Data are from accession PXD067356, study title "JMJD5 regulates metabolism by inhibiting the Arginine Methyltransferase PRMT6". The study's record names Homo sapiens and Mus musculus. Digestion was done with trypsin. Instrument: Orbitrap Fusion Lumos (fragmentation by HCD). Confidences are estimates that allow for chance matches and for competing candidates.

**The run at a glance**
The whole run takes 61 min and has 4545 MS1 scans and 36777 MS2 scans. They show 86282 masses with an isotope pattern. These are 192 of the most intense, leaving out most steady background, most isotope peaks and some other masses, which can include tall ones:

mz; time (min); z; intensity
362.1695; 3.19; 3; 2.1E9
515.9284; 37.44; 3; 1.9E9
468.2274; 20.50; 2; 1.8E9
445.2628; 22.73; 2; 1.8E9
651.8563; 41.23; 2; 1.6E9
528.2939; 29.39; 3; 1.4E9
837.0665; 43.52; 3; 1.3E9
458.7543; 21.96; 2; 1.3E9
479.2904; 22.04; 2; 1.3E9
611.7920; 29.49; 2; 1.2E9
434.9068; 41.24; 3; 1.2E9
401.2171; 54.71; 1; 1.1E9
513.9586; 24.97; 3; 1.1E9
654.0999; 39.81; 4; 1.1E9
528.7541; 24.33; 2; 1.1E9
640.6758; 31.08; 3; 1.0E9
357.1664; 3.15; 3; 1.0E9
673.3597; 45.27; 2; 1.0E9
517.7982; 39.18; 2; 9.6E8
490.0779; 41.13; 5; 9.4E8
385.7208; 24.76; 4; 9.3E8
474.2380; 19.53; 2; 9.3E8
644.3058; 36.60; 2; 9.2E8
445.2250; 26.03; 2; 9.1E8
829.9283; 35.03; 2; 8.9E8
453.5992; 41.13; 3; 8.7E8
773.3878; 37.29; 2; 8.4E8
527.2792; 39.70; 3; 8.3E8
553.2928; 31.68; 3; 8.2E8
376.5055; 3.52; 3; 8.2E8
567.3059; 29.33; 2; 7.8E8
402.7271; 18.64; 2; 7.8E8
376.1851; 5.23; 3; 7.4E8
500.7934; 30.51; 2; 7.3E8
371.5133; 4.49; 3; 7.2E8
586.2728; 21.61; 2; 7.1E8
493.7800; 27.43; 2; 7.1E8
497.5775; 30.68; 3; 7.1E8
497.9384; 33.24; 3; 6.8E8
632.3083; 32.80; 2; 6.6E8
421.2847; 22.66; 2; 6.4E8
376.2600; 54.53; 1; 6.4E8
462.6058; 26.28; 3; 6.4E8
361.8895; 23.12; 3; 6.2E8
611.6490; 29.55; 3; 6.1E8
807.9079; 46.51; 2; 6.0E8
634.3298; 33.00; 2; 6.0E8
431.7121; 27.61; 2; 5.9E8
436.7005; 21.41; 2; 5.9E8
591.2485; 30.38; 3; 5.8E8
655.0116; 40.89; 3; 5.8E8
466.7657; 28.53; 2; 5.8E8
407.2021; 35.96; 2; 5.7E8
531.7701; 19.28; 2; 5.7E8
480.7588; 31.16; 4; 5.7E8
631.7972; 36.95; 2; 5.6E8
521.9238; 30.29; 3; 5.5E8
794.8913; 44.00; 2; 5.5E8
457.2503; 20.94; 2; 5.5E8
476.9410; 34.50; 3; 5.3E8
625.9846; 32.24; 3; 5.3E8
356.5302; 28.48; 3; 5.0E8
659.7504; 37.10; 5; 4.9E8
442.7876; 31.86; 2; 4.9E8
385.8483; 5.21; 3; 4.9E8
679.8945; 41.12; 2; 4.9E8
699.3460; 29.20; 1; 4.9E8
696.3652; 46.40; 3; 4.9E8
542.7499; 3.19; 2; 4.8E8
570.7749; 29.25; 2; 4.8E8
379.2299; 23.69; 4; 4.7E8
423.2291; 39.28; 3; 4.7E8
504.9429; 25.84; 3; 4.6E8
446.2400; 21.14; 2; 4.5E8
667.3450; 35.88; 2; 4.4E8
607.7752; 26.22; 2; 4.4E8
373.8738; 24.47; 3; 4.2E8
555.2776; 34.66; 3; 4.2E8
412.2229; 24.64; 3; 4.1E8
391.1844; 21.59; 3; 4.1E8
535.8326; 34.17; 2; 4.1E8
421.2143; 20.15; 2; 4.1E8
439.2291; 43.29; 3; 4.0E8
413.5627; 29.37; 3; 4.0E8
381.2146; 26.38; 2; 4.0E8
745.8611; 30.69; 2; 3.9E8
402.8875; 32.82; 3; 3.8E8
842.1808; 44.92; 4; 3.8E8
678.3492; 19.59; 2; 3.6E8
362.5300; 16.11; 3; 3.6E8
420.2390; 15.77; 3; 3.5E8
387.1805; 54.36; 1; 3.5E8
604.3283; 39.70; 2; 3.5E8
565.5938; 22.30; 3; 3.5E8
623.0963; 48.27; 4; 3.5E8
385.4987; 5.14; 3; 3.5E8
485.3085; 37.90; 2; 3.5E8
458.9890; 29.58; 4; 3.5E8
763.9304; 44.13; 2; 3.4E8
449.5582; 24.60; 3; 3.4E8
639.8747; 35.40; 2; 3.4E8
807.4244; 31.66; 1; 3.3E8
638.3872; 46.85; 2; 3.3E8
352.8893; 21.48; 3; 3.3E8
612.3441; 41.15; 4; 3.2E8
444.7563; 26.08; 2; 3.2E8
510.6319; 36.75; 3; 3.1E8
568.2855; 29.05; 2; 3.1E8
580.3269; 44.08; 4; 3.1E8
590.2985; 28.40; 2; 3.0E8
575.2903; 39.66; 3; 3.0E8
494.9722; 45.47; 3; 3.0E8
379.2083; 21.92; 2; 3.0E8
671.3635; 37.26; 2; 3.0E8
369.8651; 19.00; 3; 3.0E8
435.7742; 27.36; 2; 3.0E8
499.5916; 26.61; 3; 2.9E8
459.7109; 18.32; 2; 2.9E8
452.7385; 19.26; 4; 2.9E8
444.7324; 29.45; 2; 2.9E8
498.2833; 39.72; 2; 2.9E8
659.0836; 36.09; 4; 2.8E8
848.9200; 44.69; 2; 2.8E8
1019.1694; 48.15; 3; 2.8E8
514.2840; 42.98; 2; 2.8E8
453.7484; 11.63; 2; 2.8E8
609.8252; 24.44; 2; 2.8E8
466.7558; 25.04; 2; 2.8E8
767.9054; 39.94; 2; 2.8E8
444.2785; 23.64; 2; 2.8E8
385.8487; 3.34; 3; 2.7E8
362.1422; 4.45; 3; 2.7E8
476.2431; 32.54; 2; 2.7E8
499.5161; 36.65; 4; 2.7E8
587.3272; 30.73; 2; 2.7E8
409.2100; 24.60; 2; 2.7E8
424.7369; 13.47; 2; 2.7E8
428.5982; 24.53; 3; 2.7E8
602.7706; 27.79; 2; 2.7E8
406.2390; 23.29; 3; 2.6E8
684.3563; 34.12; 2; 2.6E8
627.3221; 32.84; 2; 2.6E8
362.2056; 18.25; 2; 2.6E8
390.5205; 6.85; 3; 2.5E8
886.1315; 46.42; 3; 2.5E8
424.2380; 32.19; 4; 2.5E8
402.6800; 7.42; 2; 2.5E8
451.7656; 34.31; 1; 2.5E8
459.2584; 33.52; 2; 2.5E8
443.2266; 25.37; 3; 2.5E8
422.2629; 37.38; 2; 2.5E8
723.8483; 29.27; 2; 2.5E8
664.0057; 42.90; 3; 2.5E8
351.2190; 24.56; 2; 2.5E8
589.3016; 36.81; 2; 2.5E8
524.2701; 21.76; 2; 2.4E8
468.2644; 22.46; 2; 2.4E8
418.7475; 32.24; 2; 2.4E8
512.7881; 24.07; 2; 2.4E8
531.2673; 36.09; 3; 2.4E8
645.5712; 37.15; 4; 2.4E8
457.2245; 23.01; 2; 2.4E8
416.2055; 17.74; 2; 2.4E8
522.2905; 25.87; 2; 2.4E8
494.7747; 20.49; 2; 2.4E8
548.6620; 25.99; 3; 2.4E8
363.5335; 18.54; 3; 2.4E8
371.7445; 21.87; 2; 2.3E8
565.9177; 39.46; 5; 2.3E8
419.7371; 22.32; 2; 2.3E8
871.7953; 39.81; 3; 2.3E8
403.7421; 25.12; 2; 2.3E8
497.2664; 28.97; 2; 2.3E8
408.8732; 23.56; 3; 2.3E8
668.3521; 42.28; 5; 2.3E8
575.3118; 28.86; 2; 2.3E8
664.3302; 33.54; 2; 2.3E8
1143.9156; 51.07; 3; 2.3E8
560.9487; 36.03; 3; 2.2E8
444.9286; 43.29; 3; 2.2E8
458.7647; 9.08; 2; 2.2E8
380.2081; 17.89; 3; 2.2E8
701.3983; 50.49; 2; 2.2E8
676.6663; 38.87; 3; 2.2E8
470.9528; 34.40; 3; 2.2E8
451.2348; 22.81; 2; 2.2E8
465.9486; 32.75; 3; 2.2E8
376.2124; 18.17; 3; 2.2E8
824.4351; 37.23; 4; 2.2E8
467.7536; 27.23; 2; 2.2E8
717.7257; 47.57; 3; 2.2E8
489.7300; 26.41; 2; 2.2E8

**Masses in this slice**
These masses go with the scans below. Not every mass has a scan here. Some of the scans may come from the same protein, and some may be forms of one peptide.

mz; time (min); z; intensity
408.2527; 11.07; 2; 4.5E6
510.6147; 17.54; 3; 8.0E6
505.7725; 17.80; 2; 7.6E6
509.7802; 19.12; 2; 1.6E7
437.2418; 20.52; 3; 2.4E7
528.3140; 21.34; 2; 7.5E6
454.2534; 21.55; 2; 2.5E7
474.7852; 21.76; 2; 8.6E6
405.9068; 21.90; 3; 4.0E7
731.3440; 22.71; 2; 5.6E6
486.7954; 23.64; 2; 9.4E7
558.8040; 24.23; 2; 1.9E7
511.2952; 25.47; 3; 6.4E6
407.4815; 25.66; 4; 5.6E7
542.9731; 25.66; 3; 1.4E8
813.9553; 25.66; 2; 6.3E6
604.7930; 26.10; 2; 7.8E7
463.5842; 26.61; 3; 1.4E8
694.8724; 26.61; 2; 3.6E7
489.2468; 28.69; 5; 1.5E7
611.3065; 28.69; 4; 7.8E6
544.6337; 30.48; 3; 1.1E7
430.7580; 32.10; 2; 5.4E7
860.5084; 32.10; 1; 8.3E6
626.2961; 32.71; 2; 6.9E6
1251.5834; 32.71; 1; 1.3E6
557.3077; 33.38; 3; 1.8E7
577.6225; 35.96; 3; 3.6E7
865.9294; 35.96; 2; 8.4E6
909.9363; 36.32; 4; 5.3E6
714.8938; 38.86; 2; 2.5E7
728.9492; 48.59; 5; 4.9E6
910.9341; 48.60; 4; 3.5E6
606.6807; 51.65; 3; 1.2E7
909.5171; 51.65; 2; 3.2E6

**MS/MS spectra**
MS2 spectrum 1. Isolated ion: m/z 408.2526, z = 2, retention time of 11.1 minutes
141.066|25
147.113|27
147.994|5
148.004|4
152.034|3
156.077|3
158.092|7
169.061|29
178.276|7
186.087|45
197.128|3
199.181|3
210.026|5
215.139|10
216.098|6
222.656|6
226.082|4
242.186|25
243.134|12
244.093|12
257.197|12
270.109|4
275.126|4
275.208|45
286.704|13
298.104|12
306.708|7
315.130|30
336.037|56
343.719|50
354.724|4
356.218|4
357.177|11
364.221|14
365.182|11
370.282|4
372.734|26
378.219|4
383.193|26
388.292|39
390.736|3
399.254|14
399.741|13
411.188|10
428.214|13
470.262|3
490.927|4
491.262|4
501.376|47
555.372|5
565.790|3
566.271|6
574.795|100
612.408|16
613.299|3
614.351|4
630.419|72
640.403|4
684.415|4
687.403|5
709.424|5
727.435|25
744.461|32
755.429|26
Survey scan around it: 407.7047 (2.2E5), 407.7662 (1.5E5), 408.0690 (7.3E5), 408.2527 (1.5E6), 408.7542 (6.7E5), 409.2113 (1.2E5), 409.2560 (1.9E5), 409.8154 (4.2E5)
Explained peaks:
y1: 147.113
a2: 158.092
b2-NH3: 169.061
b2: 186.087
internal-EI-CO: 215.139
internal-NE-CO: 216.098
internal-NE-H2O: 226.082
internal-IK: 242.186
internal-EI: 243.134
internal-NE: 244.093
y2-H2O: 257.197
y2: 275.208
b3-NH3: 298.104
y5-H2O++: 306.708
b3: 315.130
internal-EII: 356.218
internal-NEI: 357.177
y6-NH3++: 364.221
y3-H2O: 370.282
y6++: 372.734
y3: 388.292
precursor-NH3++: 399.741
b4-NH3: 411.188
b4: 428.214
internal-NEII: 470.262
y4: 501.376
y5-H2O: 612.408
y5: 630.419
y6-NH3: 727.435
y6: 744.461
Assignment: ANEIIKK
Probability: 99%
From: Spindle assembly abnormal protein 6 homolog (SASS6, Q6UVJ0)

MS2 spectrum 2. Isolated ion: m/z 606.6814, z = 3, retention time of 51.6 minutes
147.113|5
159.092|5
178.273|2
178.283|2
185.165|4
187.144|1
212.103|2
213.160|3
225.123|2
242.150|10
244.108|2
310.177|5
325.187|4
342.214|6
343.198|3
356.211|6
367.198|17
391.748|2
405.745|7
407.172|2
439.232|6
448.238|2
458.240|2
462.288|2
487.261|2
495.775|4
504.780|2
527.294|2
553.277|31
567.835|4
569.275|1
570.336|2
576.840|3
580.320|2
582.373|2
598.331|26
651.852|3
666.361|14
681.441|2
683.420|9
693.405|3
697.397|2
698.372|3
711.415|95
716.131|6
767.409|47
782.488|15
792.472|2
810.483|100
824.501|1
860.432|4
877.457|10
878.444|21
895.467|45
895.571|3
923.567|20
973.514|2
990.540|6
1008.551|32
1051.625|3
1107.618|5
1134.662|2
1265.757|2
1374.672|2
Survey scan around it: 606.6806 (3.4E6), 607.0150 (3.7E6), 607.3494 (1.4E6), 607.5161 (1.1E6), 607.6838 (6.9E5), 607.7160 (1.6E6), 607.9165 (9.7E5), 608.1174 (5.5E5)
Explained peaks:
y1: 147.113
W immonium: 159.092
internal-LV-CO: 185.165
internal-LV: 213.160
internal-LQ: 242.150
internal-WG: 244.108
y2: 310.177
internal-LQT-H2O: 325.187
internal-LQT: 343.198
b7++: 356.211
y3: 367.198
b8++: 405.745
internal-WGY: 407.172
b4-NH3: 439.232
y7++: 448.238
internal-TIWG: 458.240
b9++: 462.288
y8-H2O++: 495.775
y8++: 504.780
b5: 527.294
y4: 553.277
b11-H2O++: 567.835
a6: 570.336
b11++: 576.840
b6-H2O: 580.320
b6: 598.331
y5: 666.361
a7: 683.420
b7-H2O: 693.405
b7: 711.415
y6: 767.409
a8: 782.488
b8-H2O: 792.472
b8: 810.483
y7-H2O: 877.457
y7-NH3: 878.444
y7: 895.467
a9: 895.571
b9: 923.567
y8-H2O: 990.540
y8: 1008.551
b10: 1051.625
y9: 1107.618
b11-H2O: 1134.662
b12: 1265.757
Assignment: EVRAAALVLQTIWGYK
Probability: 99%
From: Catenin delta-1 (CTNND1, O60716)

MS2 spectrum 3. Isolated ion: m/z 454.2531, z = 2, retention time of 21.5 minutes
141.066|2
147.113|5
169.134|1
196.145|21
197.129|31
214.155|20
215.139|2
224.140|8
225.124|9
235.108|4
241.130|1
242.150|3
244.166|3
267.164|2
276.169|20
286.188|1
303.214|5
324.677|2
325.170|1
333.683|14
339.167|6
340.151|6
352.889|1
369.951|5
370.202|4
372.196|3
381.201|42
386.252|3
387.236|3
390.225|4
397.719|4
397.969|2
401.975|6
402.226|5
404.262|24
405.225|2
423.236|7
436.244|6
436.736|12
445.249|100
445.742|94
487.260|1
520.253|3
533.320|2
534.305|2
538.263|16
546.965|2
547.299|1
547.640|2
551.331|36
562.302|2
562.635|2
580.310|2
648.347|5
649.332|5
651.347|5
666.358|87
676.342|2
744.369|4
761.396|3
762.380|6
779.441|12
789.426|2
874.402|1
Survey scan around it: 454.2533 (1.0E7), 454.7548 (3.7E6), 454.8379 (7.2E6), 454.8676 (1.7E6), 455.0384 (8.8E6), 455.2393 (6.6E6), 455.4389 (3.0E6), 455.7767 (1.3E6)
Explained peaks:
y1: 147.113
a2: 214.155
b2-H2O: 224.140
b2-NH3: 225.124
b2: 242.150
y4-H2O++: 267.164
y4++: 276.169
y2-NH3: 286.188
y2: 303.214
y5-H2O++: 324.677
y5-NH3++: 325.170
y5++: 333.683
b3-H2O: 339.167
b3-NH3: 340.151
b6-H2O++: 372.196
b6++: 381.201
y3-H2O: 386.252
y3-NH3: 387.236
y6++: 390.225
y3: 404.262
internal-FTR: 405.225
precursor-H2O++: 445.249
precursor-NH3++: 445.742
internal-DFTR: 520.253
y4-H2O: 533.320
y4-NH3: 534.305
y4: 551.331
y5-H2O: 648.347
y5-NH3: 649.332
y5: 666.358
b6-NH3: 744.369
b6: 761.396
y6: 779.441
Assignment: QLDFTRK
Probability: 99%
From: Spindle assembly abnormal protein 6 homolog (SASS6, Q6UVJ0)

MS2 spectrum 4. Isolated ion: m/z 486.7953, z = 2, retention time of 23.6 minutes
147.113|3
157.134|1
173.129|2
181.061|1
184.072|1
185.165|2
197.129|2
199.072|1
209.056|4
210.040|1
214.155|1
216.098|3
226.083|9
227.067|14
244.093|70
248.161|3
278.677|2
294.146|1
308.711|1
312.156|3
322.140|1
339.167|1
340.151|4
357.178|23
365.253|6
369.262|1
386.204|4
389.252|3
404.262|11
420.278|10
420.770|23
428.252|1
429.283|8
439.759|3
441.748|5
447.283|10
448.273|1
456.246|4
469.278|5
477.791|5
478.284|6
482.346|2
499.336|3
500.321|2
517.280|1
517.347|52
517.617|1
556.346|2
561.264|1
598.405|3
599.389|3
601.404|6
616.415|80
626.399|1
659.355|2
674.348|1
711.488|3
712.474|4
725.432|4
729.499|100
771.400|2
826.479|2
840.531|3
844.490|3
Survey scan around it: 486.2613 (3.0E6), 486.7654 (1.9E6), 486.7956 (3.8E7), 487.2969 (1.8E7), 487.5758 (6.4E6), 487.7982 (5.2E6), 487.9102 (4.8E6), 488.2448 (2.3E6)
Explained peaks:
y1: 147.113
a2: 216.098
b2-H2O: 226.083
b2-NH3: 227.067
b2: 244.093
y2: 248.161
y5++: 308.711
b3-H2O: 339.167
b3-NH3: 340.151
b3: 357.178
y6++: 365.253
internal-VLR: 369.262
y3: 404.262
y7-H2O++: 420.278
y7-NH3++: 420.770
a4: 428.252
y7++: 429.283
b4: 456.246
precursor-H2O++: 477.791
precursor-NH3++: 478.284
internal-LVLR: 482.346
y4-H2O: 499.336
y4-NH3: 500.321
y4: 517.347
y5-H2O: 598.405
y5-NH3: 599.389
y5: 616.415
y6-H2O: 711.488
y6-NH3: 712.474
b6: 725.432
y6: 729.499
b7: 826.479
y7-NH3: 840.531
Assignment: DQLVLRTK
Probability: 99%
From: Spindle assembly abnormal protein 6 homolog (SASS6, Q6UVJ0)

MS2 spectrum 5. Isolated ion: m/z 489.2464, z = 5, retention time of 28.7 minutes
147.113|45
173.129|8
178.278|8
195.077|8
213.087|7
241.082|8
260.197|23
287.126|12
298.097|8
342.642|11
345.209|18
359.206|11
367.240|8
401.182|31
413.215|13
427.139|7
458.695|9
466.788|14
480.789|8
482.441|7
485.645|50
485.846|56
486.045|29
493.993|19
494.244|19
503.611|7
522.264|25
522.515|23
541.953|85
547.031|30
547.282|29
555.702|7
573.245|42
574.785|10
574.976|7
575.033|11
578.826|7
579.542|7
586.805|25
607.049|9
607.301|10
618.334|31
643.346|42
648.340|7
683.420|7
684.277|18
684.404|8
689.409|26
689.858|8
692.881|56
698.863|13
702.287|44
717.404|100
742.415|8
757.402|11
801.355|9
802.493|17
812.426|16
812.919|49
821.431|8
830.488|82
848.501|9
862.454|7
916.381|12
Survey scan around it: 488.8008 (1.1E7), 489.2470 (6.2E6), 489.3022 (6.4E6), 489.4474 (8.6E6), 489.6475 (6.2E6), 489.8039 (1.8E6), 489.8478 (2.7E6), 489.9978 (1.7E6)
Explained peaks:
y1: 147.113
b2-NH3: 241.082
y4++: 287.126
y5-H2O++: 342.642
y6++: 401.182
y3: 413.215
internal-EC[Carbamidomethyl]H: 427.139
y7++: 458.695
precursor-H2O^5: 485.645
precursor-NH3^5: 485.846
precursor-NH3^5 isotope: 486.045
y4: 573.245
b11-NH3++: 648.340
y5-H2O: 684.277
b12-NH3++: 698.863
y5: 702.287
y6: 801.355
b14-H2O++: 812.426
b14-NH3++: 812.919
b14++: 821.431
b15-NH3++: 862.454
y7: 916.381
Assignment: QEVLSLRRENSTLDVEC[Carbamidomethyl]HEK
Probability: 90%
From: Spindle assembly abnormal protein 6 homolog (SASS6, Q6UVJ0)

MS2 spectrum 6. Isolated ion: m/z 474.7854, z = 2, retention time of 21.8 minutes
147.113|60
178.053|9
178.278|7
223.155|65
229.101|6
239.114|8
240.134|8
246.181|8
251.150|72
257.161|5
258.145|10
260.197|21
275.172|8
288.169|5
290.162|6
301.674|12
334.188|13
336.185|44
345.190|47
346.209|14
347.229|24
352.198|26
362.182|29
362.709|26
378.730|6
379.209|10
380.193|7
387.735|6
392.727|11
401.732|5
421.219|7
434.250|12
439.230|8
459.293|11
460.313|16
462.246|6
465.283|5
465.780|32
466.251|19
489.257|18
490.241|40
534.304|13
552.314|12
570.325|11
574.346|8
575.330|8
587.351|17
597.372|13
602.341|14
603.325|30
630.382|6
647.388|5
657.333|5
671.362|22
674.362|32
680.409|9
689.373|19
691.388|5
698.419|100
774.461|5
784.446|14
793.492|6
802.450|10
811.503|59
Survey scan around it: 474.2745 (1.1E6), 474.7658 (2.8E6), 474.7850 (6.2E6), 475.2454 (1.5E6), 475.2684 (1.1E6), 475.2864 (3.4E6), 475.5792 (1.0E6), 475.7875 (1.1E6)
Explained peaks:
y1: 147.113
a2: 223.155
internal-TH: 239.114
b2: 251.150
y2: 260.197
b5++: 301.674
b3-H2O: 334.188
b6-H2O++: 336.185
b6++: 345.190
y3: 347.229
b3: 352.198
b7-H2O++: 392.727
b7++: 401.732
internal-THLS: 439.230
y4: 460.313
internal-LTHL: 465.283
precursor-H2O++: 465.780
b4: 489.257
a5: 574.346
y5: 597.372
b5: 602.341
b6-H2O: 671.362
y6-H2O: 680.409
b6: 689.373
y6: 698.419
a7: 774.461
b7-H2O: 784.446
y7-H2O: 793.492
b7: 802.450
y7: 811.503
Assignment: HLTHLSLK
Probability: 99%
From: Spindle assembly abnormal protein 6 homolog (SASS6, Q6UVJ0)

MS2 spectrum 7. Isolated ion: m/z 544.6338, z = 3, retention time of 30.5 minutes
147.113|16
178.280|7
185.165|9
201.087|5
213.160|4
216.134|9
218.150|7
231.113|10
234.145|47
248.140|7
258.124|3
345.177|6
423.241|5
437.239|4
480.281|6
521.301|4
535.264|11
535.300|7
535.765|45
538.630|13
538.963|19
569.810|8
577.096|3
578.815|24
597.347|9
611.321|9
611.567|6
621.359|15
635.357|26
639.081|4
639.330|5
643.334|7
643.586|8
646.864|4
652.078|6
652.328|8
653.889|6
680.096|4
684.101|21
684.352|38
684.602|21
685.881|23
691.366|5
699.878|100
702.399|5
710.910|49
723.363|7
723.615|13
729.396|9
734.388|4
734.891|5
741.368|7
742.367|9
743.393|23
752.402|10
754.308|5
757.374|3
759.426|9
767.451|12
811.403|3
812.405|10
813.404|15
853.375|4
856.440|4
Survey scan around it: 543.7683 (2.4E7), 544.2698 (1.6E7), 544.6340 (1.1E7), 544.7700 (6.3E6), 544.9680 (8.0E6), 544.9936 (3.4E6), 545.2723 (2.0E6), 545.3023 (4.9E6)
Explained peaks:
y1: 147.113
internal-AE: 201.087
y2-H2O: 216.134
y2: 234.145
b4-H2O++: 248.140
y3-H2O: 345.177
b7++: 437.239
b9++: 535.300
precursor-H2O+++: 538.630
precursor-NH3+++: 538.963
b10-H2O++: 569.810
b10++: 578.815
b11++: 635.357
b5-NH3: 643.334
b12-NH3++: 691.366
b12++: 699.878
y13-H2O++: 729.396
b13-H2O++: 734.388
b13-H2O++ isotope: 734.891
b13++: 743.393
b6-NH3: 757.374
y7: 759.426
b7-NH3: 856.440
Assignment: RAERFNVPVSLESK
Probability: 90%
From: SAP domain-containing ribonucleoprotein (SARNP, P82979)

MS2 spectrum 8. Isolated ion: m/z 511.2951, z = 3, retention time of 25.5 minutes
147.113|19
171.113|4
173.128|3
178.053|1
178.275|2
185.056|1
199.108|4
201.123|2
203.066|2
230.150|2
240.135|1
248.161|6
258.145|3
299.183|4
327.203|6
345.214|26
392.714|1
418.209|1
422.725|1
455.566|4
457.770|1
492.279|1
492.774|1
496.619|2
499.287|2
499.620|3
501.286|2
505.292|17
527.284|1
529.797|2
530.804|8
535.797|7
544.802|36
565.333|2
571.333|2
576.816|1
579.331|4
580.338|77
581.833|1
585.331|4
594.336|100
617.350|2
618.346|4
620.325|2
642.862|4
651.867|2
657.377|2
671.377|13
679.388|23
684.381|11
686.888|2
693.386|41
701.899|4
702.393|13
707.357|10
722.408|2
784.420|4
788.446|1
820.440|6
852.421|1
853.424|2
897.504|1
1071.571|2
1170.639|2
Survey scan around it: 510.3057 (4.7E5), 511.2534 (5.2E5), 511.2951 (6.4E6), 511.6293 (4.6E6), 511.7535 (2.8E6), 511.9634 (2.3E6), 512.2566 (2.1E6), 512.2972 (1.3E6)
Explained peaks:
y1: 147.113
internal-GI: 171.113
internal-IS-CO: 173.128
internal-PT: 199.108
internal-IS: 201.123
y2-H2O: 230.150
internal-GIS-H2O: 240.135
y2: 248.161
internal-GIS: 258.145
b3: 299.183
y3-H2O: 327.203
y3: 345.214
b8-NH3++: 392.714
b9++: 457.770
b10-H2O++: 492.279
b10-NH3++: 492.774
b10++: 501.286
precursor-H2O+++: 505.292
b11-H2O++: 535.797
b11++: 544.802
y11++: 581.833
b12-H2O++: 585.331
b12++: 594.336
y12++: 617.350
y6: 618.346
b13++: 642.862
b14-H2O++: 684.381
y13-NH3++: 686.888
b14++: 693.386
y14-NH3++: 722.408
b8-NH3: 784.420
y8: 788.446
b9-NH3: 897.504
b11-NH3: 1071.571
b12-NH3: 1170.639
Assignment: AARAARFGISSVPTK
Probability: 99%
From: SAP domain-containing ribonucleoprotein (SARNP, P82979)

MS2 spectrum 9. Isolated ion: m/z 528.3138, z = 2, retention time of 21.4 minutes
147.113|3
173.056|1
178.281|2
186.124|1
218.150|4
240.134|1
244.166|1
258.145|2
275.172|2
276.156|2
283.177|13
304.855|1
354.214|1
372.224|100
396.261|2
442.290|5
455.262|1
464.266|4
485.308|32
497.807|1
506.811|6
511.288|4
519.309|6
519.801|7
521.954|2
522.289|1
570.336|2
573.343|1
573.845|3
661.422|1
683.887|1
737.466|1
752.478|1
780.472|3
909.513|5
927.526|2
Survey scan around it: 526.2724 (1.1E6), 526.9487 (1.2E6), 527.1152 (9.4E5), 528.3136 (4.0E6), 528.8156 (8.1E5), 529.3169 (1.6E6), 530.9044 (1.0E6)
Explained peaks:
y1: 147.113
b1: 173.056
a2: 258.145
y2: 276.156
y7++: 442.290
b7++: 455.262
precursor-H2O++: 519.309
precursor-NH3++: 519.801
b4: 570.336
y6-H2O: 752.478
b6: 780.472
b7: 909.513
Assignment: [Carbamyl]-ELRKPLEK
Probability: 60%
Could also be: another sequence or form (40%)
From: Catenin delta-1 (CTNND1, O60716), if the peptide is right

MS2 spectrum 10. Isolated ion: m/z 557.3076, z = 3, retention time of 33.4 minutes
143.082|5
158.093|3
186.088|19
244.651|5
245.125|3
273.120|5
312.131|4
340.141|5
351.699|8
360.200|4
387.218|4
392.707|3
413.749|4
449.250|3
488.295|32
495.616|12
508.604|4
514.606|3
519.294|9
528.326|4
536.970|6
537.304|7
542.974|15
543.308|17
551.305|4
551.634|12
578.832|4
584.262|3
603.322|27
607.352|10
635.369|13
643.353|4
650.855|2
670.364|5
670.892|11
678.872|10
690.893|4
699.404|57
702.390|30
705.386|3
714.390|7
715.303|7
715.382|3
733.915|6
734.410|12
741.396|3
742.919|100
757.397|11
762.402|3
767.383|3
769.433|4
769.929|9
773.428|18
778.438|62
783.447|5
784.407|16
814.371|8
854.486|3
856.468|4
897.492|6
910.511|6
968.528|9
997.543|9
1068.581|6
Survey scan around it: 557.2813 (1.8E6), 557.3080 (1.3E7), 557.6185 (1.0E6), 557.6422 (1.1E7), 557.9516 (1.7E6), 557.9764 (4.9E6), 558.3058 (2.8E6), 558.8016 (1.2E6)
Explained peaks:
a2: 158.093
b2: 186.088
y4++: 244.651
a3: 245.125
b3: 273.120
b4-H2O: 312.131
y6++: 351.699
y7++: 387.218
b8++: 392.707
b9++: 449.250
y4: 488.295
y14+++: 495.616
y15+++: 519.294
precursor-H2O+++: 551.305
precursor-NH3+++: 551.634
y10++: 578.832
y5: 603.322
y11++: 635.369
b7: 670.364
y12++: 670.892
y13-NH3++: 690.893
y13++: 699.404
y6: 702.390
b14++: 705.386
y14-H2O++: 733.915
y14-NH3++: 734.410
y14++: 742.919
b15++: 762.402
b8-NH3: 767.383
y15-H2O++: 769.433
y15-NH3++: 769.929
y7: 773.428
y15++: 778.438
b8: 784.407
b9: 897.492
b10: 968.528
Assignment: [Carbamyl]-AASGALRNLAVDARNK
Probability: 75%
Could also be: another sequence or form (25%)
From: Catenin delta-1 (CTNND1, O60716), if the peptide is right

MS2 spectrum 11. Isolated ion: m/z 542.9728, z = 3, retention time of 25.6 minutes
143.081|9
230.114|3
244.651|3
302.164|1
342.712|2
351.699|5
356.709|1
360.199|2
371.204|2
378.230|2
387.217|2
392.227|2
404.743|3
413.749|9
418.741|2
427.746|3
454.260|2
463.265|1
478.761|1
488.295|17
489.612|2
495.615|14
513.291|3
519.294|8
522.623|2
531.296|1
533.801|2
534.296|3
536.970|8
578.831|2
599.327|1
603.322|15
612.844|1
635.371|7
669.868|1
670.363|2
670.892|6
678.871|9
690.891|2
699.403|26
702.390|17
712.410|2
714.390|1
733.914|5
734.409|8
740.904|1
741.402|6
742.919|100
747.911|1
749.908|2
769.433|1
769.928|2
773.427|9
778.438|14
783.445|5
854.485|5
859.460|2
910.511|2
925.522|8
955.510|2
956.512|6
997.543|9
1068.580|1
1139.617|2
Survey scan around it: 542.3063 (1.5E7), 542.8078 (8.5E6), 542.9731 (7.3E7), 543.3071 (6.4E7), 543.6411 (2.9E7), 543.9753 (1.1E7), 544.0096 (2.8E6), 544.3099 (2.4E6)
Explained peaks:
b2: 143.081
b3: 230.114
y4++: 244.651
y5++: 302.164
y6++: 351.699
b8++: 371.204
y7++: 387.217
b9-H2O++: 418.741
b9++: 427.746
b10-H2O++: 454.260
b10++: 463.265
y4: 488.295
y14+++: 495.615
y15+++: 519.294
precursor-H2O+++: 536.970
y10++: 578.831
y5: 603.322
y11++: 635.371
y12++: 670.892
y13-NH3++: 690.891
y13++: 699.403
y6: 702.390
y14-H2O++: 733.914
y14-NH3++: 734.409
b15++: 740.904
b8: 741.402
y14++: 742.919
y15-H2O++: 769.433
y15-NH3++: 769.928
y7: 773.427
y15++: 778.438
b9: 854.485
b10: 925.522
b12: 1139.617
Assignment: AASGALRNLAVDARNK
Probability: 99%
From: Catenin delta-1 (CTNND1, O60716)

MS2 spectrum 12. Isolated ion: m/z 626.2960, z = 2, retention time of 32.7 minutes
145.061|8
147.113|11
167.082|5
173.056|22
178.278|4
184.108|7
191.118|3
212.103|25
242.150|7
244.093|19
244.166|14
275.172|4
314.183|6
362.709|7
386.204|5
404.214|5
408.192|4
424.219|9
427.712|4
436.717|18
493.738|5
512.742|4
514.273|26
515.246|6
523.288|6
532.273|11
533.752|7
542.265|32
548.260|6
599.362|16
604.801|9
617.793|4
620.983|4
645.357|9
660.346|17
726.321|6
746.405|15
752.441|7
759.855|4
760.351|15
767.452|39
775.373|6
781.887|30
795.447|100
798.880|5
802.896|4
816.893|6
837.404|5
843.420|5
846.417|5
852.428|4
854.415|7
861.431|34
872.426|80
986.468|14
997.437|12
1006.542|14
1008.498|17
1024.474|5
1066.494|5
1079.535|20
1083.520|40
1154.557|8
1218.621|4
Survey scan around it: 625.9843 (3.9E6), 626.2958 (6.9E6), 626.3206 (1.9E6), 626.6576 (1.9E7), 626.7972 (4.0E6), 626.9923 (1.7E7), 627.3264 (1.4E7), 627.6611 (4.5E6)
Explained peaks:
a1: 145.061
y1: 147.113
b1: 173.056
b2: 244.093
y2: 275.172
y3-H2O: 386.204
y3: 404.214
y4-NH3: 515.246
y4: 532.273
y5: 645.357
y6: 746.405
y7-H2O: 843.420
y7: 861.431
y8: 1008.498
y9: 1079.535
Assignment: [Carbamyl]-EAFDTIQEQK
Probability: 90%
From: Spindle assembly abnormal protein 6 homolog (SASS6, Q6UVJ0)

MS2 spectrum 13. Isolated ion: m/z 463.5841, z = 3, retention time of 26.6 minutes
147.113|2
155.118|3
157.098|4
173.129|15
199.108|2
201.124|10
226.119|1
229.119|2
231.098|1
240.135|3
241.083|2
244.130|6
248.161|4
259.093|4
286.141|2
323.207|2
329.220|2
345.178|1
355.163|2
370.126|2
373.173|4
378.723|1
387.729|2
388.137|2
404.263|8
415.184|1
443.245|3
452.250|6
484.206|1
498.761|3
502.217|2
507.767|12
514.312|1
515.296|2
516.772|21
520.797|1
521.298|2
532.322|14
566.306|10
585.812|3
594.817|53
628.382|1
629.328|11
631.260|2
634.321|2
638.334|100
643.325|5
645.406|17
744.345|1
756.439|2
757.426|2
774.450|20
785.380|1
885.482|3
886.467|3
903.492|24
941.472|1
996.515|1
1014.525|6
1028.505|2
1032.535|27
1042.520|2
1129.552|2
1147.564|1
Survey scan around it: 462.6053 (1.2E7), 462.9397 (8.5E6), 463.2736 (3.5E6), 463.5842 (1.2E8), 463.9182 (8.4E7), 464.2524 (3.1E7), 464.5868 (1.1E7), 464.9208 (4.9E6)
Explained peaks:
y1: 147.113
internal-GV: 157.098
a2: 173.129
b2: 201.124
internal-SGV-H2O: 226.119
internal-VE: 229.119
internal-EE-CO: 231.098
b3-H2O: 240.135
internal-EE-H2O: 241.083
internal-SGV: 244.130
y2: 248.161
internal-EE: 259.093
internal-GVE: 286.141
y5++: 323.207
internal-EEE-H2O: 370.126
internal-SGVE: 373.173
y6-H2O++: 378.723
y6++: 387.729
internal-EEE: 388.137
y3: 404.263
internal-GVEE: 415.184
y7-H2O++: 443.245
y7++: 452.250
y8-H2O++: 507.767
y4-H2O: 514.312
y4-NH3: 515.296
y8++: 516.772
y4: 532.322
y9++: 566.306
y10-H2O++: 585.812
y10++: 594.817
y5-NH3: 628.382
y11-H2O++: 629.328
y11++: 638.334
y5: 645.406
b7: 744.345
y6-H2O: 756.439
y6-NH3: 757.426
y6: 774.450
y7-H2O: 885.482
y7-NH3: 886.467
y7: 903.492
y8-H2O: 1014.525
y8: 1032.535
Assignment: LSGVEEELQRTK
Probability: 99%
From: Spindle assembly abnormal protein 6 homolog (SASS6, Q6UVJ0)

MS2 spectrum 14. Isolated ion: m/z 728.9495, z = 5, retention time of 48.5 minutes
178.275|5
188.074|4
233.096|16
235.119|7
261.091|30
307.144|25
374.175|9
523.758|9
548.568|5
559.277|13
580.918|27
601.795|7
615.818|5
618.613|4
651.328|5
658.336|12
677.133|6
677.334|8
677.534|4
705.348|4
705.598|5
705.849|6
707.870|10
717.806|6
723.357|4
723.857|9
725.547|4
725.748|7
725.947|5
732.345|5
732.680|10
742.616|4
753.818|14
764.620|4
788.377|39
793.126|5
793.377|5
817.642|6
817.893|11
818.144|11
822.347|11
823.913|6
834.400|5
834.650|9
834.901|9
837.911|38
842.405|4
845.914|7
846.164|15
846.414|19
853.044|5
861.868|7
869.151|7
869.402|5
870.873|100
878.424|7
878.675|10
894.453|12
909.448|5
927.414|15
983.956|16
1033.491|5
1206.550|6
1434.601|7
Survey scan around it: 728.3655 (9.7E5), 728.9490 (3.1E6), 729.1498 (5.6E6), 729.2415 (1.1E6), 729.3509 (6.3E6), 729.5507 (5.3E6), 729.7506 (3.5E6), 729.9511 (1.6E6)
Explained peaks:
a2: 233.096
internal-PH: 235.119
b2: 261.091
y2: 307.144
b3: 374.175
b9++: 523.758
y13+++: 548.568
b10++: 559.277
y14+++: 580.918
b11++: 615.818
y15+++: 618.613
b13++: 723.857
precursor-NH3^5: 725.547
precursor-NH3^5 isotope: 725.748
precursor-NH3^5 2nd isotope: 725.947
y18+++: 732.345
y18+++ isotope: 732.680
y12++: 753.818
b14++: 788.377
y13++: 822.347
b15++: 837.911
y14-H2O++: 861.868
y14++: 870.873
b16++: 894.453
b8: 909.448
y15++: 927.414
y16++: 983.956
y17++: 1033.491
Assignment: MEIVDHALHALTDEVIIPHSGWEREPNEDC[Carbamidomethyl]K
Probability: 90%
From: Catenin delta-1 (CTNND1, O60716)

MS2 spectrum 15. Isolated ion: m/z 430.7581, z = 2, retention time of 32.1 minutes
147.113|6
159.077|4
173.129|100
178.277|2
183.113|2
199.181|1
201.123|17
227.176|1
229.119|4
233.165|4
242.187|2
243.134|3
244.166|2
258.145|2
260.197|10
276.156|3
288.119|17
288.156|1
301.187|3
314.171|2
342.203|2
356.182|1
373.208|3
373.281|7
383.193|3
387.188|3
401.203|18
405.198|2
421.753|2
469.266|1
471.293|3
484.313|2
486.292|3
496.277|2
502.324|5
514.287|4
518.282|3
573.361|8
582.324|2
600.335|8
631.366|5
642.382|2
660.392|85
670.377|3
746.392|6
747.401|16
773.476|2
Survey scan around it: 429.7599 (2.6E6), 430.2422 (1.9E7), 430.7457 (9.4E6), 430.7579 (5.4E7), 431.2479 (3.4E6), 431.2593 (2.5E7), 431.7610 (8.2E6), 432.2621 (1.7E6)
Explained peaks:
y1: 147.113
internal-SA: 159.077
a2: 173.129
b2-H2O: 183.113
internal-LL-CO: 199.181
b2: 201.123
internal-LL: 227.176
y2-H2O: 242.187
internal-EL: 243.134
y2: 260.197
internal-SAE: 288.119
b3: 288.156
internal-AEL: 314.171
y3: 373.281
internal-LSAE: 401.203
precursor-H2O++: 421.753
y4-H2O: 484.313
y4: 502.324
y5: 573.361
y6-H2O: 642.382
y6: 660.392
y7: 773.476
Assignment: SLSAELLK
Probability: 99%
From: Spindle assembly abnormal protein 6 homolog (SASS6, Q6UVJ0)

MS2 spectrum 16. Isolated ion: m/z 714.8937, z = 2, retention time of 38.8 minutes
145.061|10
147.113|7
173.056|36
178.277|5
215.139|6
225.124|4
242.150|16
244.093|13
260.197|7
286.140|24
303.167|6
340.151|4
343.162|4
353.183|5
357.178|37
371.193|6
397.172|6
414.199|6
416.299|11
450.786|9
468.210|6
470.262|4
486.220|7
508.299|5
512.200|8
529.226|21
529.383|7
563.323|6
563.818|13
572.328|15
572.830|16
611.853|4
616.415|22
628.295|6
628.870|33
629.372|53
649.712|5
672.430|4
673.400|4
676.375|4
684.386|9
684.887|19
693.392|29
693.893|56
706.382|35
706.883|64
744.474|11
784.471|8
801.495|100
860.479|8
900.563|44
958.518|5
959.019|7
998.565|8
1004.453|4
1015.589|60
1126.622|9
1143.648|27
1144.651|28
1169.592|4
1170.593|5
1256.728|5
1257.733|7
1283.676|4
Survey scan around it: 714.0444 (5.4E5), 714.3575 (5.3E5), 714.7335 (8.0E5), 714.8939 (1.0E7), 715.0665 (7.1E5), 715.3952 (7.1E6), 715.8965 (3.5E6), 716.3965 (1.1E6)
Explained peaks:
a1: 145.061
y1: 147.113
b1: 173.056
internal-LQ: 242.150
internal-QD: 244.093
y2: 260.197
b2: 286.140
internal-QDV: 343.162
internal-LQD: 357.178
b3-NH3: 397.172
b3: 414.199
y3: 416.299
y8++: 450.786
y9++: 508.299
b4-NH3: 512.200
b4: 529.226
y4: 529.383
y10-H2O++: 563.323
y10-NH3++: 563.818
y10++: 572.328
y10++ isotope: 572.830
y5: 616.415
b5: 628.295
y11++: 628.870
precursor-NH3++: 706.382
y6: 744.474
y7-NH3: 784.471
y7: 801.495
y8: 900.563
y9-NH3: 998.565
y9: 1015.589
y10-NH3: 1126.622
y10: 1143.648
y10 isotope: 1144.651
b10: 1169.592
b10 isotope: 1170.593
y11: 1256.728
y11 isotope: 1257.733
Assignment: [Carbamyl]-ELQDVGQSLRIK
Probability: 90%
From: Spindle assembly abnormal protein 6 homolog (SASS6, Q6UVJ0)

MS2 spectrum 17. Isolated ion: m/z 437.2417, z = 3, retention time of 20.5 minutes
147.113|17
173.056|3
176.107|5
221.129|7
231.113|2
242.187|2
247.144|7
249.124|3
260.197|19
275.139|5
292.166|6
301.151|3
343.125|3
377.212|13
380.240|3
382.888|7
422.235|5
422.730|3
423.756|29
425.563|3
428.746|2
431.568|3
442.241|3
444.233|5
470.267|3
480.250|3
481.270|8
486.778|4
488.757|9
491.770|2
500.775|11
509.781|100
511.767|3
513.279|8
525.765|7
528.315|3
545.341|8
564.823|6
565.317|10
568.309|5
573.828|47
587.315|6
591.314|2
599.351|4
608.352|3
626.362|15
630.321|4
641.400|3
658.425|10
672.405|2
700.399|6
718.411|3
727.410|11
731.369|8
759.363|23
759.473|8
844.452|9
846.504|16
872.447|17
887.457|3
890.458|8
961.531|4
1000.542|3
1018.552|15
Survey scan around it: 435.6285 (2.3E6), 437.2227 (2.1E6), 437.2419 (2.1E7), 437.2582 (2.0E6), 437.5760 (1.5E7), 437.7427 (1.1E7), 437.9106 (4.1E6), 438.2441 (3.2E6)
Explained peaks:
y1: 147.113
internal-GD: 173.056
y2-H2O: 242.187
y2: 260.197
b2-NH3: 275.139
b2: 292.166
internal-KGD: 301.151
y6++: 380.240
y10+++: 382.888
y7++: 423.756
precursor-NH3+++: 431.568
y8++: 481.270
y9-H2O++: 500.775
y9++: 509.781
b9++: 525.765
y4-NH3: 528.315
y4: 545.341
y10-H2O++: 564.823
y10-NH3++: 565.317
y10++: 573.828
y5-NH3: 641.400
y5: 658.425
y6: 759.473
y7: 846.504
y8: 961.531
y9-H2O: 1000.542
y9: 1018.552
Assignment: YKGDSTIRELK
Probability: 99%
From: Spindle assembly abnormal protein 6 homolog (SASS6, Q6UVJ0)

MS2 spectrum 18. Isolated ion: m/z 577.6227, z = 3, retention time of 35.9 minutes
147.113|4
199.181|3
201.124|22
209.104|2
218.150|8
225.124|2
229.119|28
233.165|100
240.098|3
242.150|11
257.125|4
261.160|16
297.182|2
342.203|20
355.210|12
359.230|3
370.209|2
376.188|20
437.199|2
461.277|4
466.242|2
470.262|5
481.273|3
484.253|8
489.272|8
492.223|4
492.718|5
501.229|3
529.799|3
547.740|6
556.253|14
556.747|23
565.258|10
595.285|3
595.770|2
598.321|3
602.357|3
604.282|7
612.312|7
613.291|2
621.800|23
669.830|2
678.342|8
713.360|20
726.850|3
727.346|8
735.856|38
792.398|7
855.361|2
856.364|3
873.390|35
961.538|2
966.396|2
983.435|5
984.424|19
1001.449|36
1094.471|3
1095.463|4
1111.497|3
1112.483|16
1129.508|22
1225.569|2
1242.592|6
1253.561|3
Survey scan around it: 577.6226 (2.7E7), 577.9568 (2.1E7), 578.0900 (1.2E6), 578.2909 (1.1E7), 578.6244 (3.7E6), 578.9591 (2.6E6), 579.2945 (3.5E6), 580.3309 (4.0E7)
Explained peaks:
y1: 147.113
y2-NH3: 201.124
internal-HA: 209.104
y2: 218.150
internal-ID: 229.119
a2: 233.165
internal-LQ: 242.150
internal-QQ: 257.125
b2: 261.160
internal-IDL: 342.203
y3: 355.210
internal-LQQ: 370.209
b3: 376.188
y7++: 437.199
a4: 461.277
y4-H2O: 466.242
internal-DLLQ: 470.262
y4: 484.253
b4: 489.272
y8-H2O++: 492.223
y8-NH3++: 492.718
y8++: 501.229
y9-H2O++: 556.253
y9-NH3++: 556.747
y9++: 565.258
y5-NH3: 595.285
b5: 602.357
y5: 612.312
y10-NH3++: 613.291
y10++: 621.800
y11-NH3++: 669.830
y11++: 678.342
y6: 713.360
y12-H2O++: 726.850
y12-NH3++: 727.346
y12++: 735.856
y13++: 792.398
y7-NH3: 856.364
y7: 873.390
y8-H2O: 983.435
y8-NH3: 984.424
y8: 1001.449
y9-H2O: 1111.497
y9-NH3: 1112.483
y9: 1129.508
y10-NH3: 1225.569
y10: 1242.592
Assignment: FIDLLQQC[Carbamidomethyl]TQEHAK
Probability: 99%
From: Spindle assembly abnormal protein 6 homolog (SASS6, Q6UVJ0)

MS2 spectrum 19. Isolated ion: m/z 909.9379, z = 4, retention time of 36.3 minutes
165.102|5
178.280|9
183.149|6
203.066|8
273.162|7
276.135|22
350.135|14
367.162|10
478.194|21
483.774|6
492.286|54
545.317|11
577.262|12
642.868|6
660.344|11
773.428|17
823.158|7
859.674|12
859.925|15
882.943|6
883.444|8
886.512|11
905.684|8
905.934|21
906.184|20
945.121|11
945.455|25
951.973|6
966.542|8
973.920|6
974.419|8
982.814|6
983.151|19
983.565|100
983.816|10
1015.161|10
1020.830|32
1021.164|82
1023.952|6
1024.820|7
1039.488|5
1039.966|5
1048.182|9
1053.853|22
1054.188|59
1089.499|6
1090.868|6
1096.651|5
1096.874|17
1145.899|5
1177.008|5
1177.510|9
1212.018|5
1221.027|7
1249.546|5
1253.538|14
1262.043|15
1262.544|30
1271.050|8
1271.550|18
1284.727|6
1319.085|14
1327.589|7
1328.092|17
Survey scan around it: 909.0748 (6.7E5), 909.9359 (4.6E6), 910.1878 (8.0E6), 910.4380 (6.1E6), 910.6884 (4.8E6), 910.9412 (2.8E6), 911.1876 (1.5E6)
Explained peaks:
b2: 203.066
y4++: 273.162
internal-FQ: 276.135
b3: 350.135
b4: 478.194
y8-NH3++: 483.774
y8++: 492.286
y4: 545.317
b5: 577.262
y11++: 642.868
y5: 660.344
y6: 773.428
y15++: 882.943
y15++ isotope: 883.444
y7: 886.512
precursor-NH3++++: 905.684
precursor-NH3++++ isotope: 905.934
precursor-NH3++++ 2nd isotope: 906.184
y25+++: 945.121
y25+++ isotope: 945.455
y8-NH3: 966.542
y26+++: 982.814
y8: 983.565
y27+++: 1020.830
y27+++ isotope: 1021.164
y28+++: 1053.853
y28+++ isotope: 1054.188
y9: 1096.651
b21++: 1177.008
b21++ isotope: 1177.510
b22-NH3++: 1212.018
b23-H2O++: 1262.043
b23-NH3++: 1262.544
b23++: 1271.050
b23++ isotope: 1271.550
y11: 1284.727
b24-NH3++: 1319.085
b24++: 1327.589
b24++ isotope: 1328.092
Assignment: SDFQVNLNNASRSQSSHSYDDSTLPLIDRNQK
Probability: 90%
From: Catenin delta-1 (CTNND1, O60716)

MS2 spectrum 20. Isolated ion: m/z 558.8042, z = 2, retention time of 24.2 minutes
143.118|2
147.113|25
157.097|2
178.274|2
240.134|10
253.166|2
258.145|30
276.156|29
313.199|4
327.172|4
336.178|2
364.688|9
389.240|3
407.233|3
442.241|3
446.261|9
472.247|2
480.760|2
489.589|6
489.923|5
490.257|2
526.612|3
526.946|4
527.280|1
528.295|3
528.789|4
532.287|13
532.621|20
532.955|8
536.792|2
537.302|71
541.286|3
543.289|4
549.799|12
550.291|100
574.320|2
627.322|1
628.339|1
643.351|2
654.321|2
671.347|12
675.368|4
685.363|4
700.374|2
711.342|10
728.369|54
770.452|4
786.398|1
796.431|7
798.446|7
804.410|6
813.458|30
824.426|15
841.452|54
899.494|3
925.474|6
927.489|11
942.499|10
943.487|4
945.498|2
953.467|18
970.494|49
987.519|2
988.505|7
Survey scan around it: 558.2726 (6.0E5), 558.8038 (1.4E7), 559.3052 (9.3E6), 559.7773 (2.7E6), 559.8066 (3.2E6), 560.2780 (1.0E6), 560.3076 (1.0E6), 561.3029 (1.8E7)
Explained peaks:
y1: 147.113
b1: 157.097
y2-H2O: 258.145
y2: 276.156
b2: 313.199
b5-H2O++: 327.172
b5++: 336.178
b6++: 364.688
y3: 389.240
b3: 442.241
y4: 446.261
y8-NH3++: 472.247
y8++: 480.760
b4: 543.289
precursor-H2O++: 549.799
precursor-NH3++: 550.291
y5: 574.320
a5: 643.351
b5-NH3: 654.321
b5: 671.347
y6: 675.368
a6: 700.374
b6-NH3: 711.342
b6: 728.369
y7-H2O: 786.398
y7: 804.410
a7: 813.458
b7-NH3: 824.426
b7: 841.452
y8-H2O: 942.499
y8-NH3: 943.487
b8-NH3: 953.467
b8: 970.494
Assignment: [Carbamyl]-LRETQGIEK
Probability: 85%
Could also be: another sequence or form (15%)
From: Catenin delta-1 (CTNND1, O60716)

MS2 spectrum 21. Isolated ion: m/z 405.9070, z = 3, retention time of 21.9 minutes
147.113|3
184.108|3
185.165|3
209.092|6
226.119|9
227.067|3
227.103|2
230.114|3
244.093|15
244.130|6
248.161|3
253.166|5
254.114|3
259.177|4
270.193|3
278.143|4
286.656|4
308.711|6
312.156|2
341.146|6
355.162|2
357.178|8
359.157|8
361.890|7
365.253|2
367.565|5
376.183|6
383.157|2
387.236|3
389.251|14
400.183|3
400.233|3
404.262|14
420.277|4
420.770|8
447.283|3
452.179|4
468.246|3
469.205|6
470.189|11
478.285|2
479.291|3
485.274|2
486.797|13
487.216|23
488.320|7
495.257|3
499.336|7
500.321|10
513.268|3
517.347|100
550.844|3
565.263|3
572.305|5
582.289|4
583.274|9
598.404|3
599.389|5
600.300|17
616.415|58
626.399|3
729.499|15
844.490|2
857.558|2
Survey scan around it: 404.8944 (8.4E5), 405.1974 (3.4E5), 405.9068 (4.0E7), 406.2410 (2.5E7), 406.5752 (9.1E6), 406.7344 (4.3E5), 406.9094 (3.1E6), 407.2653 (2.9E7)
Against scan 4, this peptide measures about 243.12 Da heavier. Recurring here: that scan's y1, y2, y3, y4, y5, y5++, y6 and y6++. Shifted by that mass, divided by the ion's charge: scan 4's b2 to 487.216 (b4 here), b3 to 600.300 (b5 here), y7++ to 550.844 (y9++ here).
Explained peaks:
y1: 147.113
b2-H2O: 226.119
b2-NH3: 227.103
internal-DQ: 244.093
b2: 244.130
y2: 248.161
y4++: 259.177
internal-LR: 270.193
y5++: 308.711
b3-H2O: 341.146
internal-DQL: 357.178
b3: 359.157
y6++: 365.253
y9+++: 367.565
y3-NH3: 387.236
precursor-NH3+++: 400.233
y3: 404.262
y7-H2O++: 420.277
y7-NH3++: 420.770
b4-H2O: 469.205
b4-NH3: 470.189
y8-NH3++: 478.285
internal-KDQL: 485.274
y8++: 486.797
b4: 487.216
y4-H2O: 499.336
y4-NH3: 500.321
y4: 517.347
y9++: 550.844
a5: 572.305
b5-H2O: 582.289
b5-NH3: 583.274
y5-H2O: 598.404
y5-NH3: 599.389
b5: 600.300
y5: 616.415
y6: 729.499
y7: 857.558
Assignment: DKDQLVLRTK
Probability: 99%
From: Spindle assembly abnormal protein 6 homolog (SASS6, Q6UVJ0)

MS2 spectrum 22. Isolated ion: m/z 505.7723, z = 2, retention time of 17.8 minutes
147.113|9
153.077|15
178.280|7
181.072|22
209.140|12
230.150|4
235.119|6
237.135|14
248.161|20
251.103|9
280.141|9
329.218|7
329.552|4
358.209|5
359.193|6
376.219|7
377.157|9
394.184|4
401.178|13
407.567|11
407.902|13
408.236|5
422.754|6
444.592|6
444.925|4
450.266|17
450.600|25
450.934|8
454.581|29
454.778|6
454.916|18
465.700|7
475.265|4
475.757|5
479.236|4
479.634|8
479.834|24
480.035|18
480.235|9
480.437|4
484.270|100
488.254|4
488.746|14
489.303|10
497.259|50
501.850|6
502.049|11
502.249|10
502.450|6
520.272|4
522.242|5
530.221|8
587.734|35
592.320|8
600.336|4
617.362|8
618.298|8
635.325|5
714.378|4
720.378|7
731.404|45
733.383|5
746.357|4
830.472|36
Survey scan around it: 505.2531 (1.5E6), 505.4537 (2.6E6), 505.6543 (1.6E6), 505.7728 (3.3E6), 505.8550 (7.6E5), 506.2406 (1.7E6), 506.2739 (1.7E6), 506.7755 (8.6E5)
Explained peaks:
y1: 147.113
a1: 153.077
b1: 181.072
y2-H2O: 230.150
y2: 248.161
b2: 280.141
y3-H2O: 358.209
y3-NH3: 359.193
y3: 376.219
b3-NH3: 377.157
b3: 394.184
y4: 489.303
precursor-NH3++: 497.259
b4: 522.242
y5-NH3: 600.336
y5: 617.362
b5-NH3: 618.298
b5: 635.325
y6-NH3: 714.378
y6: 731.404
b6-NH3: 746.357
y7: 830.472
Assignment: [Carbamyl]-HVNQLQTK
Probability: 90%
From: Spindle assembly abnormal protein 6 homolog (SASS6, Q6UVJ0)

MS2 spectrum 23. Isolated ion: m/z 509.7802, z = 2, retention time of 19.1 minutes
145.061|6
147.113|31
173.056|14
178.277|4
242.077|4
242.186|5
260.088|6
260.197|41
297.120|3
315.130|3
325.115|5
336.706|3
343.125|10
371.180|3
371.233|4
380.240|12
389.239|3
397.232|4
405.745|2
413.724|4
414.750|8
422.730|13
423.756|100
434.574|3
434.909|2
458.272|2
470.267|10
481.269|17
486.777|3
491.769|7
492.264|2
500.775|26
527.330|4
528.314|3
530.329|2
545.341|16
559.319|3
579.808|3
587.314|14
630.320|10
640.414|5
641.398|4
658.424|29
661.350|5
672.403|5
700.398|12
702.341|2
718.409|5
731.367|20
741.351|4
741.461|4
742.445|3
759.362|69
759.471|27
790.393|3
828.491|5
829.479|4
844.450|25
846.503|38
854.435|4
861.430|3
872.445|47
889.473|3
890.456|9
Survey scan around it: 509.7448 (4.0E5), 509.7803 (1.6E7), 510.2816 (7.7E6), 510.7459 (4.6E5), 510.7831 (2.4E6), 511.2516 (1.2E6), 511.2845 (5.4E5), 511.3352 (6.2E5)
Against scan 17, this peptide measures about 291.16 Da lighter. The peaks in common include scan 17's y2, y4, y5, y6, y6++, y7, y7++ and y8++.
Explained peaks:
a2: 145.061
y1: 147.113
b2: 173.056
b3-H2O: 242.077
y2-H2O: 242.186
b3: 260.088
y2: 260.197
b4-H2O: 343.125
b7-H2O++: 371.180
y3-H2O: 371.233
y6++: 380.240
y3: 389.239
y7-H2O++: 414.750
y7++: 423.756
internal-STIR: 458.272
y8++: 481.269
precursor-H2O++: 500.775
y4-H2O: 527.330
y4-NH3: 528.314
y4: 545.341
b6: 630.320
y5-H2O: 640.414
y5-NH3: 641.398
y5: 658.424
a7: 731.367
b7-H2O: 741.351
y6-H2O: 741.461
y6-NH3: 742.445
b7: 759.362
y6: 759.471
y7-H2O: 828.491
y7-NH3: 829.479
a8: 844.450
y7: 846.503
b8-H2O: 854.435
b8: 872.445
Assignment: GDSTIRELK
Probability: 99%
From: Spindle assembly abnormal protein 6 homolog (SASS6, Q6UVJ0)

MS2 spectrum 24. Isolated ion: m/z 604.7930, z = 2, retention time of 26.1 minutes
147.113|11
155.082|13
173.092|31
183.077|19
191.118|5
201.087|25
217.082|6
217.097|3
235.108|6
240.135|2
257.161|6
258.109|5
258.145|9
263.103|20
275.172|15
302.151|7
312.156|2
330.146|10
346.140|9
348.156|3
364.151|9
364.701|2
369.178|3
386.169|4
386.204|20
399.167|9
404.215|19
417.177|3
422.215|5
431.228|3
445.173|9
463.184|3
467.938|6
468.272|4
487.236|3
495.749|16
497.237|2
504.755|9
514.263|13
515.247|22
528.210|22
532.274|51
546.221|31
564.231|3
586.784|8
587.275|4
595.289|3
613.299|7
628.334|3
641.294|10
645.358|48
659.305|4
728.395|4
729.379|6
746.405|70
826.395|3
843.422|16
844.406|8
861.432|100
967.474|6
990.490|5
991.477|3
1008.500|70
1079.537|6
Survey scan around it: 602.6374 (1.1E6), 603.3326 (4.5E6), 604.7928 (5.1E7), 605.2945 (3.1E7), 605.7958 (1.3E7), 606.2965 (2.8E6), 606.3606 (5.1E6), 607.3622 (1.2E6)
Relative to scan 12, the neutral mass is about 43.01 Da lighter. Shared peaks include scan 12's y2, y3, y4, y5, y6, y7, y8 and y9. Moved by the same mass: scan 12's b2 to 201.087.
Explained peaks:
y1: 147.113
a2: 173.092
b2-H2O: 183.077
b2: 201.087
internal-DT: 217.082
internal-FD-CO: 235.108
y2-H2O: 257.161
internal-QE: 258.109
y2-NH3: 258.145
internal-FD: 263.103
y2: 275.172
b3-H2O: 330.146
internal-FDT-H2O: 346.140
b3: 348.156
internal-FDT: 364.151
y6-H2O++: 364.701
internal-QEQ: 386.169
y3-H2O: 386.204
y3: 404.215
y7-H2O++: 422.215
b4-H2O: 445.173
b4: 463.184
y8-H2O++: 495.749
y8++: 504.755
y4-H2O: 514.263
y4-NH3: 515.247
y4: 532.274
b5-H2O: 546.221
b5: 564.231
y5-NH3: 628.334
y5: 645.358
b6-H2O: 659.305
y6-H2O: 728.395
y6-NH3: 729.379
y6: 746.405
y7-H2O: 843.422
y7-NH3: 844.406
y7: 861.432
y8-H2O: 990.490
y8-NH3: 991.477
y8: 1008.500
y9: 1079.537
Assignment: EAFDTIQEQK
Probability: 99%
From: Spindle assembly abnormal protein 6 homolog (SASS6, Q6UVJ0)

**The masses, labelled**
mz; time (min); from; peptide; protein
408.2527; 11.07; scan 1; ANEIIKK; SASS6
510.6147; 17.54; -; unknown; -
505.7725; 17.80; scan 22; [Carbamyl]-HVNQLQTK; SASS6
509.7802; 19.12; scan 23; GDSTIRELK; SASS6
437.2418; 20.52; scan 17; YKGDSTIRELK; SASS6
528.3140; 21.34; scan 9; [Carbamyl]-ELRKPLEK (uncertain); CTNND1, if the peptide is right
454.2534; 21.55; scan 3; QLDFTRK; SASS6
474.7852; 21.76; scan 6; HLTHLSLK; SASS6
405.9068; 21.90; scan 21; DKDQLVLRTK; SASS6
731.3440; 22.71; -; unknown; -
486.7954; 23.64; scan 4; DQLVLRTK; SASS6
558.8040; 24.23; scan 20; [Carbamyl]-LRETQGIEK; CTNND1
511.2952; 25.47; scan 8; AARAARFGISSVPTK; SARNP
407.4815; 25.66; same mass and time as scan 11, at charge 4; AASGALRNLAVDARNK; CTNND1
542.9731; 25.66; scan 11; AASGALRNLAVDARNK; CTNND1
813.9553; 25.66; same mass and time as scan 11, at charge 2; AASGALRNLAVDARNK; CTNND1
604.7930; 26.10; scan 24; EAFDTIQEQK; SASS6
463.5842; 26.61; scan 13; LSGVEEELQRTK; SASS6
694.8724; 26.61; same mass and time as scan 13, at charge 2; LSGVEEELQRTK; SASS6
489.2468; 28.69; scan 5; QEVLSLRRENSTLDVEC[Carbamidomethyl]HEK; SASS6
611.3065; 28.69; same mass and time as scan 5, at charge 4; QEVLSLRRENSTLDVEC[Carbamidomethyl]HEK; SASS6
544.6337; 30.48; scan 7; RAERFNVPVSLESK; SARNP
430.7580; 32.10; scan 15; SLSAELLK; SASS6
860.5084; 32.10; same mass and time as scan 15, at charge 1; SLSAELLK; SASS6
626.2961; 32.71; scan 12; [Carbamyl]-EAFDTIQEQK; SASS6
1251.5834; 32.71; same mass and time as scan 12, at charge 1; [Carbamyl]-EAFDTIQEQK; SASS6
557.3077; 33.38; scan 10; [Carbamyl]-AASGALRNLAVDARNK (uncertain); CTNND1, if the peptide is right
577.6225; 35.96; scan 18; FIDLLQQC[Carbamidomethyl]TQEHAK; SASS6
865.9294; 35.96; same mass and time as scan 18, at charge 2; FIDLLQQC[Carbamidomethyl]TQEHAK; SASS6
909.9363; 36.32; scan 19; SDFQVNLNNASRSQSSHSYDDSTLPLIDRNQK; CTNND1
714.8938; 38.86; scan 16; [Carbamyl]-ELQDVGQSLRIK; SASS6
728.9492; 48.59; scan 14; MEIVDHALHALTDEVIIPHSGWEREPNEDC[Carbamidomethyl]K; CTNND1
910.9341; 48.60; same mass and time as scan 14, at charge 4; MEIVDHALHALTDEVIIPHSGWEREPNEDC[Carbamidomethyl]K; CTNND1
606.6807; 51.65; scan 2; EVRAAALVLQTIWGYK; CTNND1
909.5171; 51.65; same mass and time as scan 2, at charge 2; EVRAAALVLQTIWGYK; CTNND1

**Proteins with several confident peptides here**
- Scans 1, 3, 4, 5, 6, 12, 13, 15, 16, 17, 18, 21, 22, 23 and 24: 14 peptides of Spindle assembly abnormal protein 6 homolog (SASS6, Q6UVJ0). These scans cover residues 87-100, 133-140, 177-183, 269-279, 282-313, 316-323, 333-352, 375-389 and 428-439 of its 657 residues.
- Scans 2, 11, 14, 19 and 20: 5 peptides of Catenin delta-1 (CTNND1, O60716). These scans cover residues 487-517, 729-744, 796-804, 818-833 and 847-878 of its 968 residues. Scans 9 and 10 may belong here too.
- Scans 7 and 8: 2 peptides of SAP domain-containing ribonucleoprotein (SARNP, P82979). These scans cover residues 106-119 and 121-135 of its 210 residues.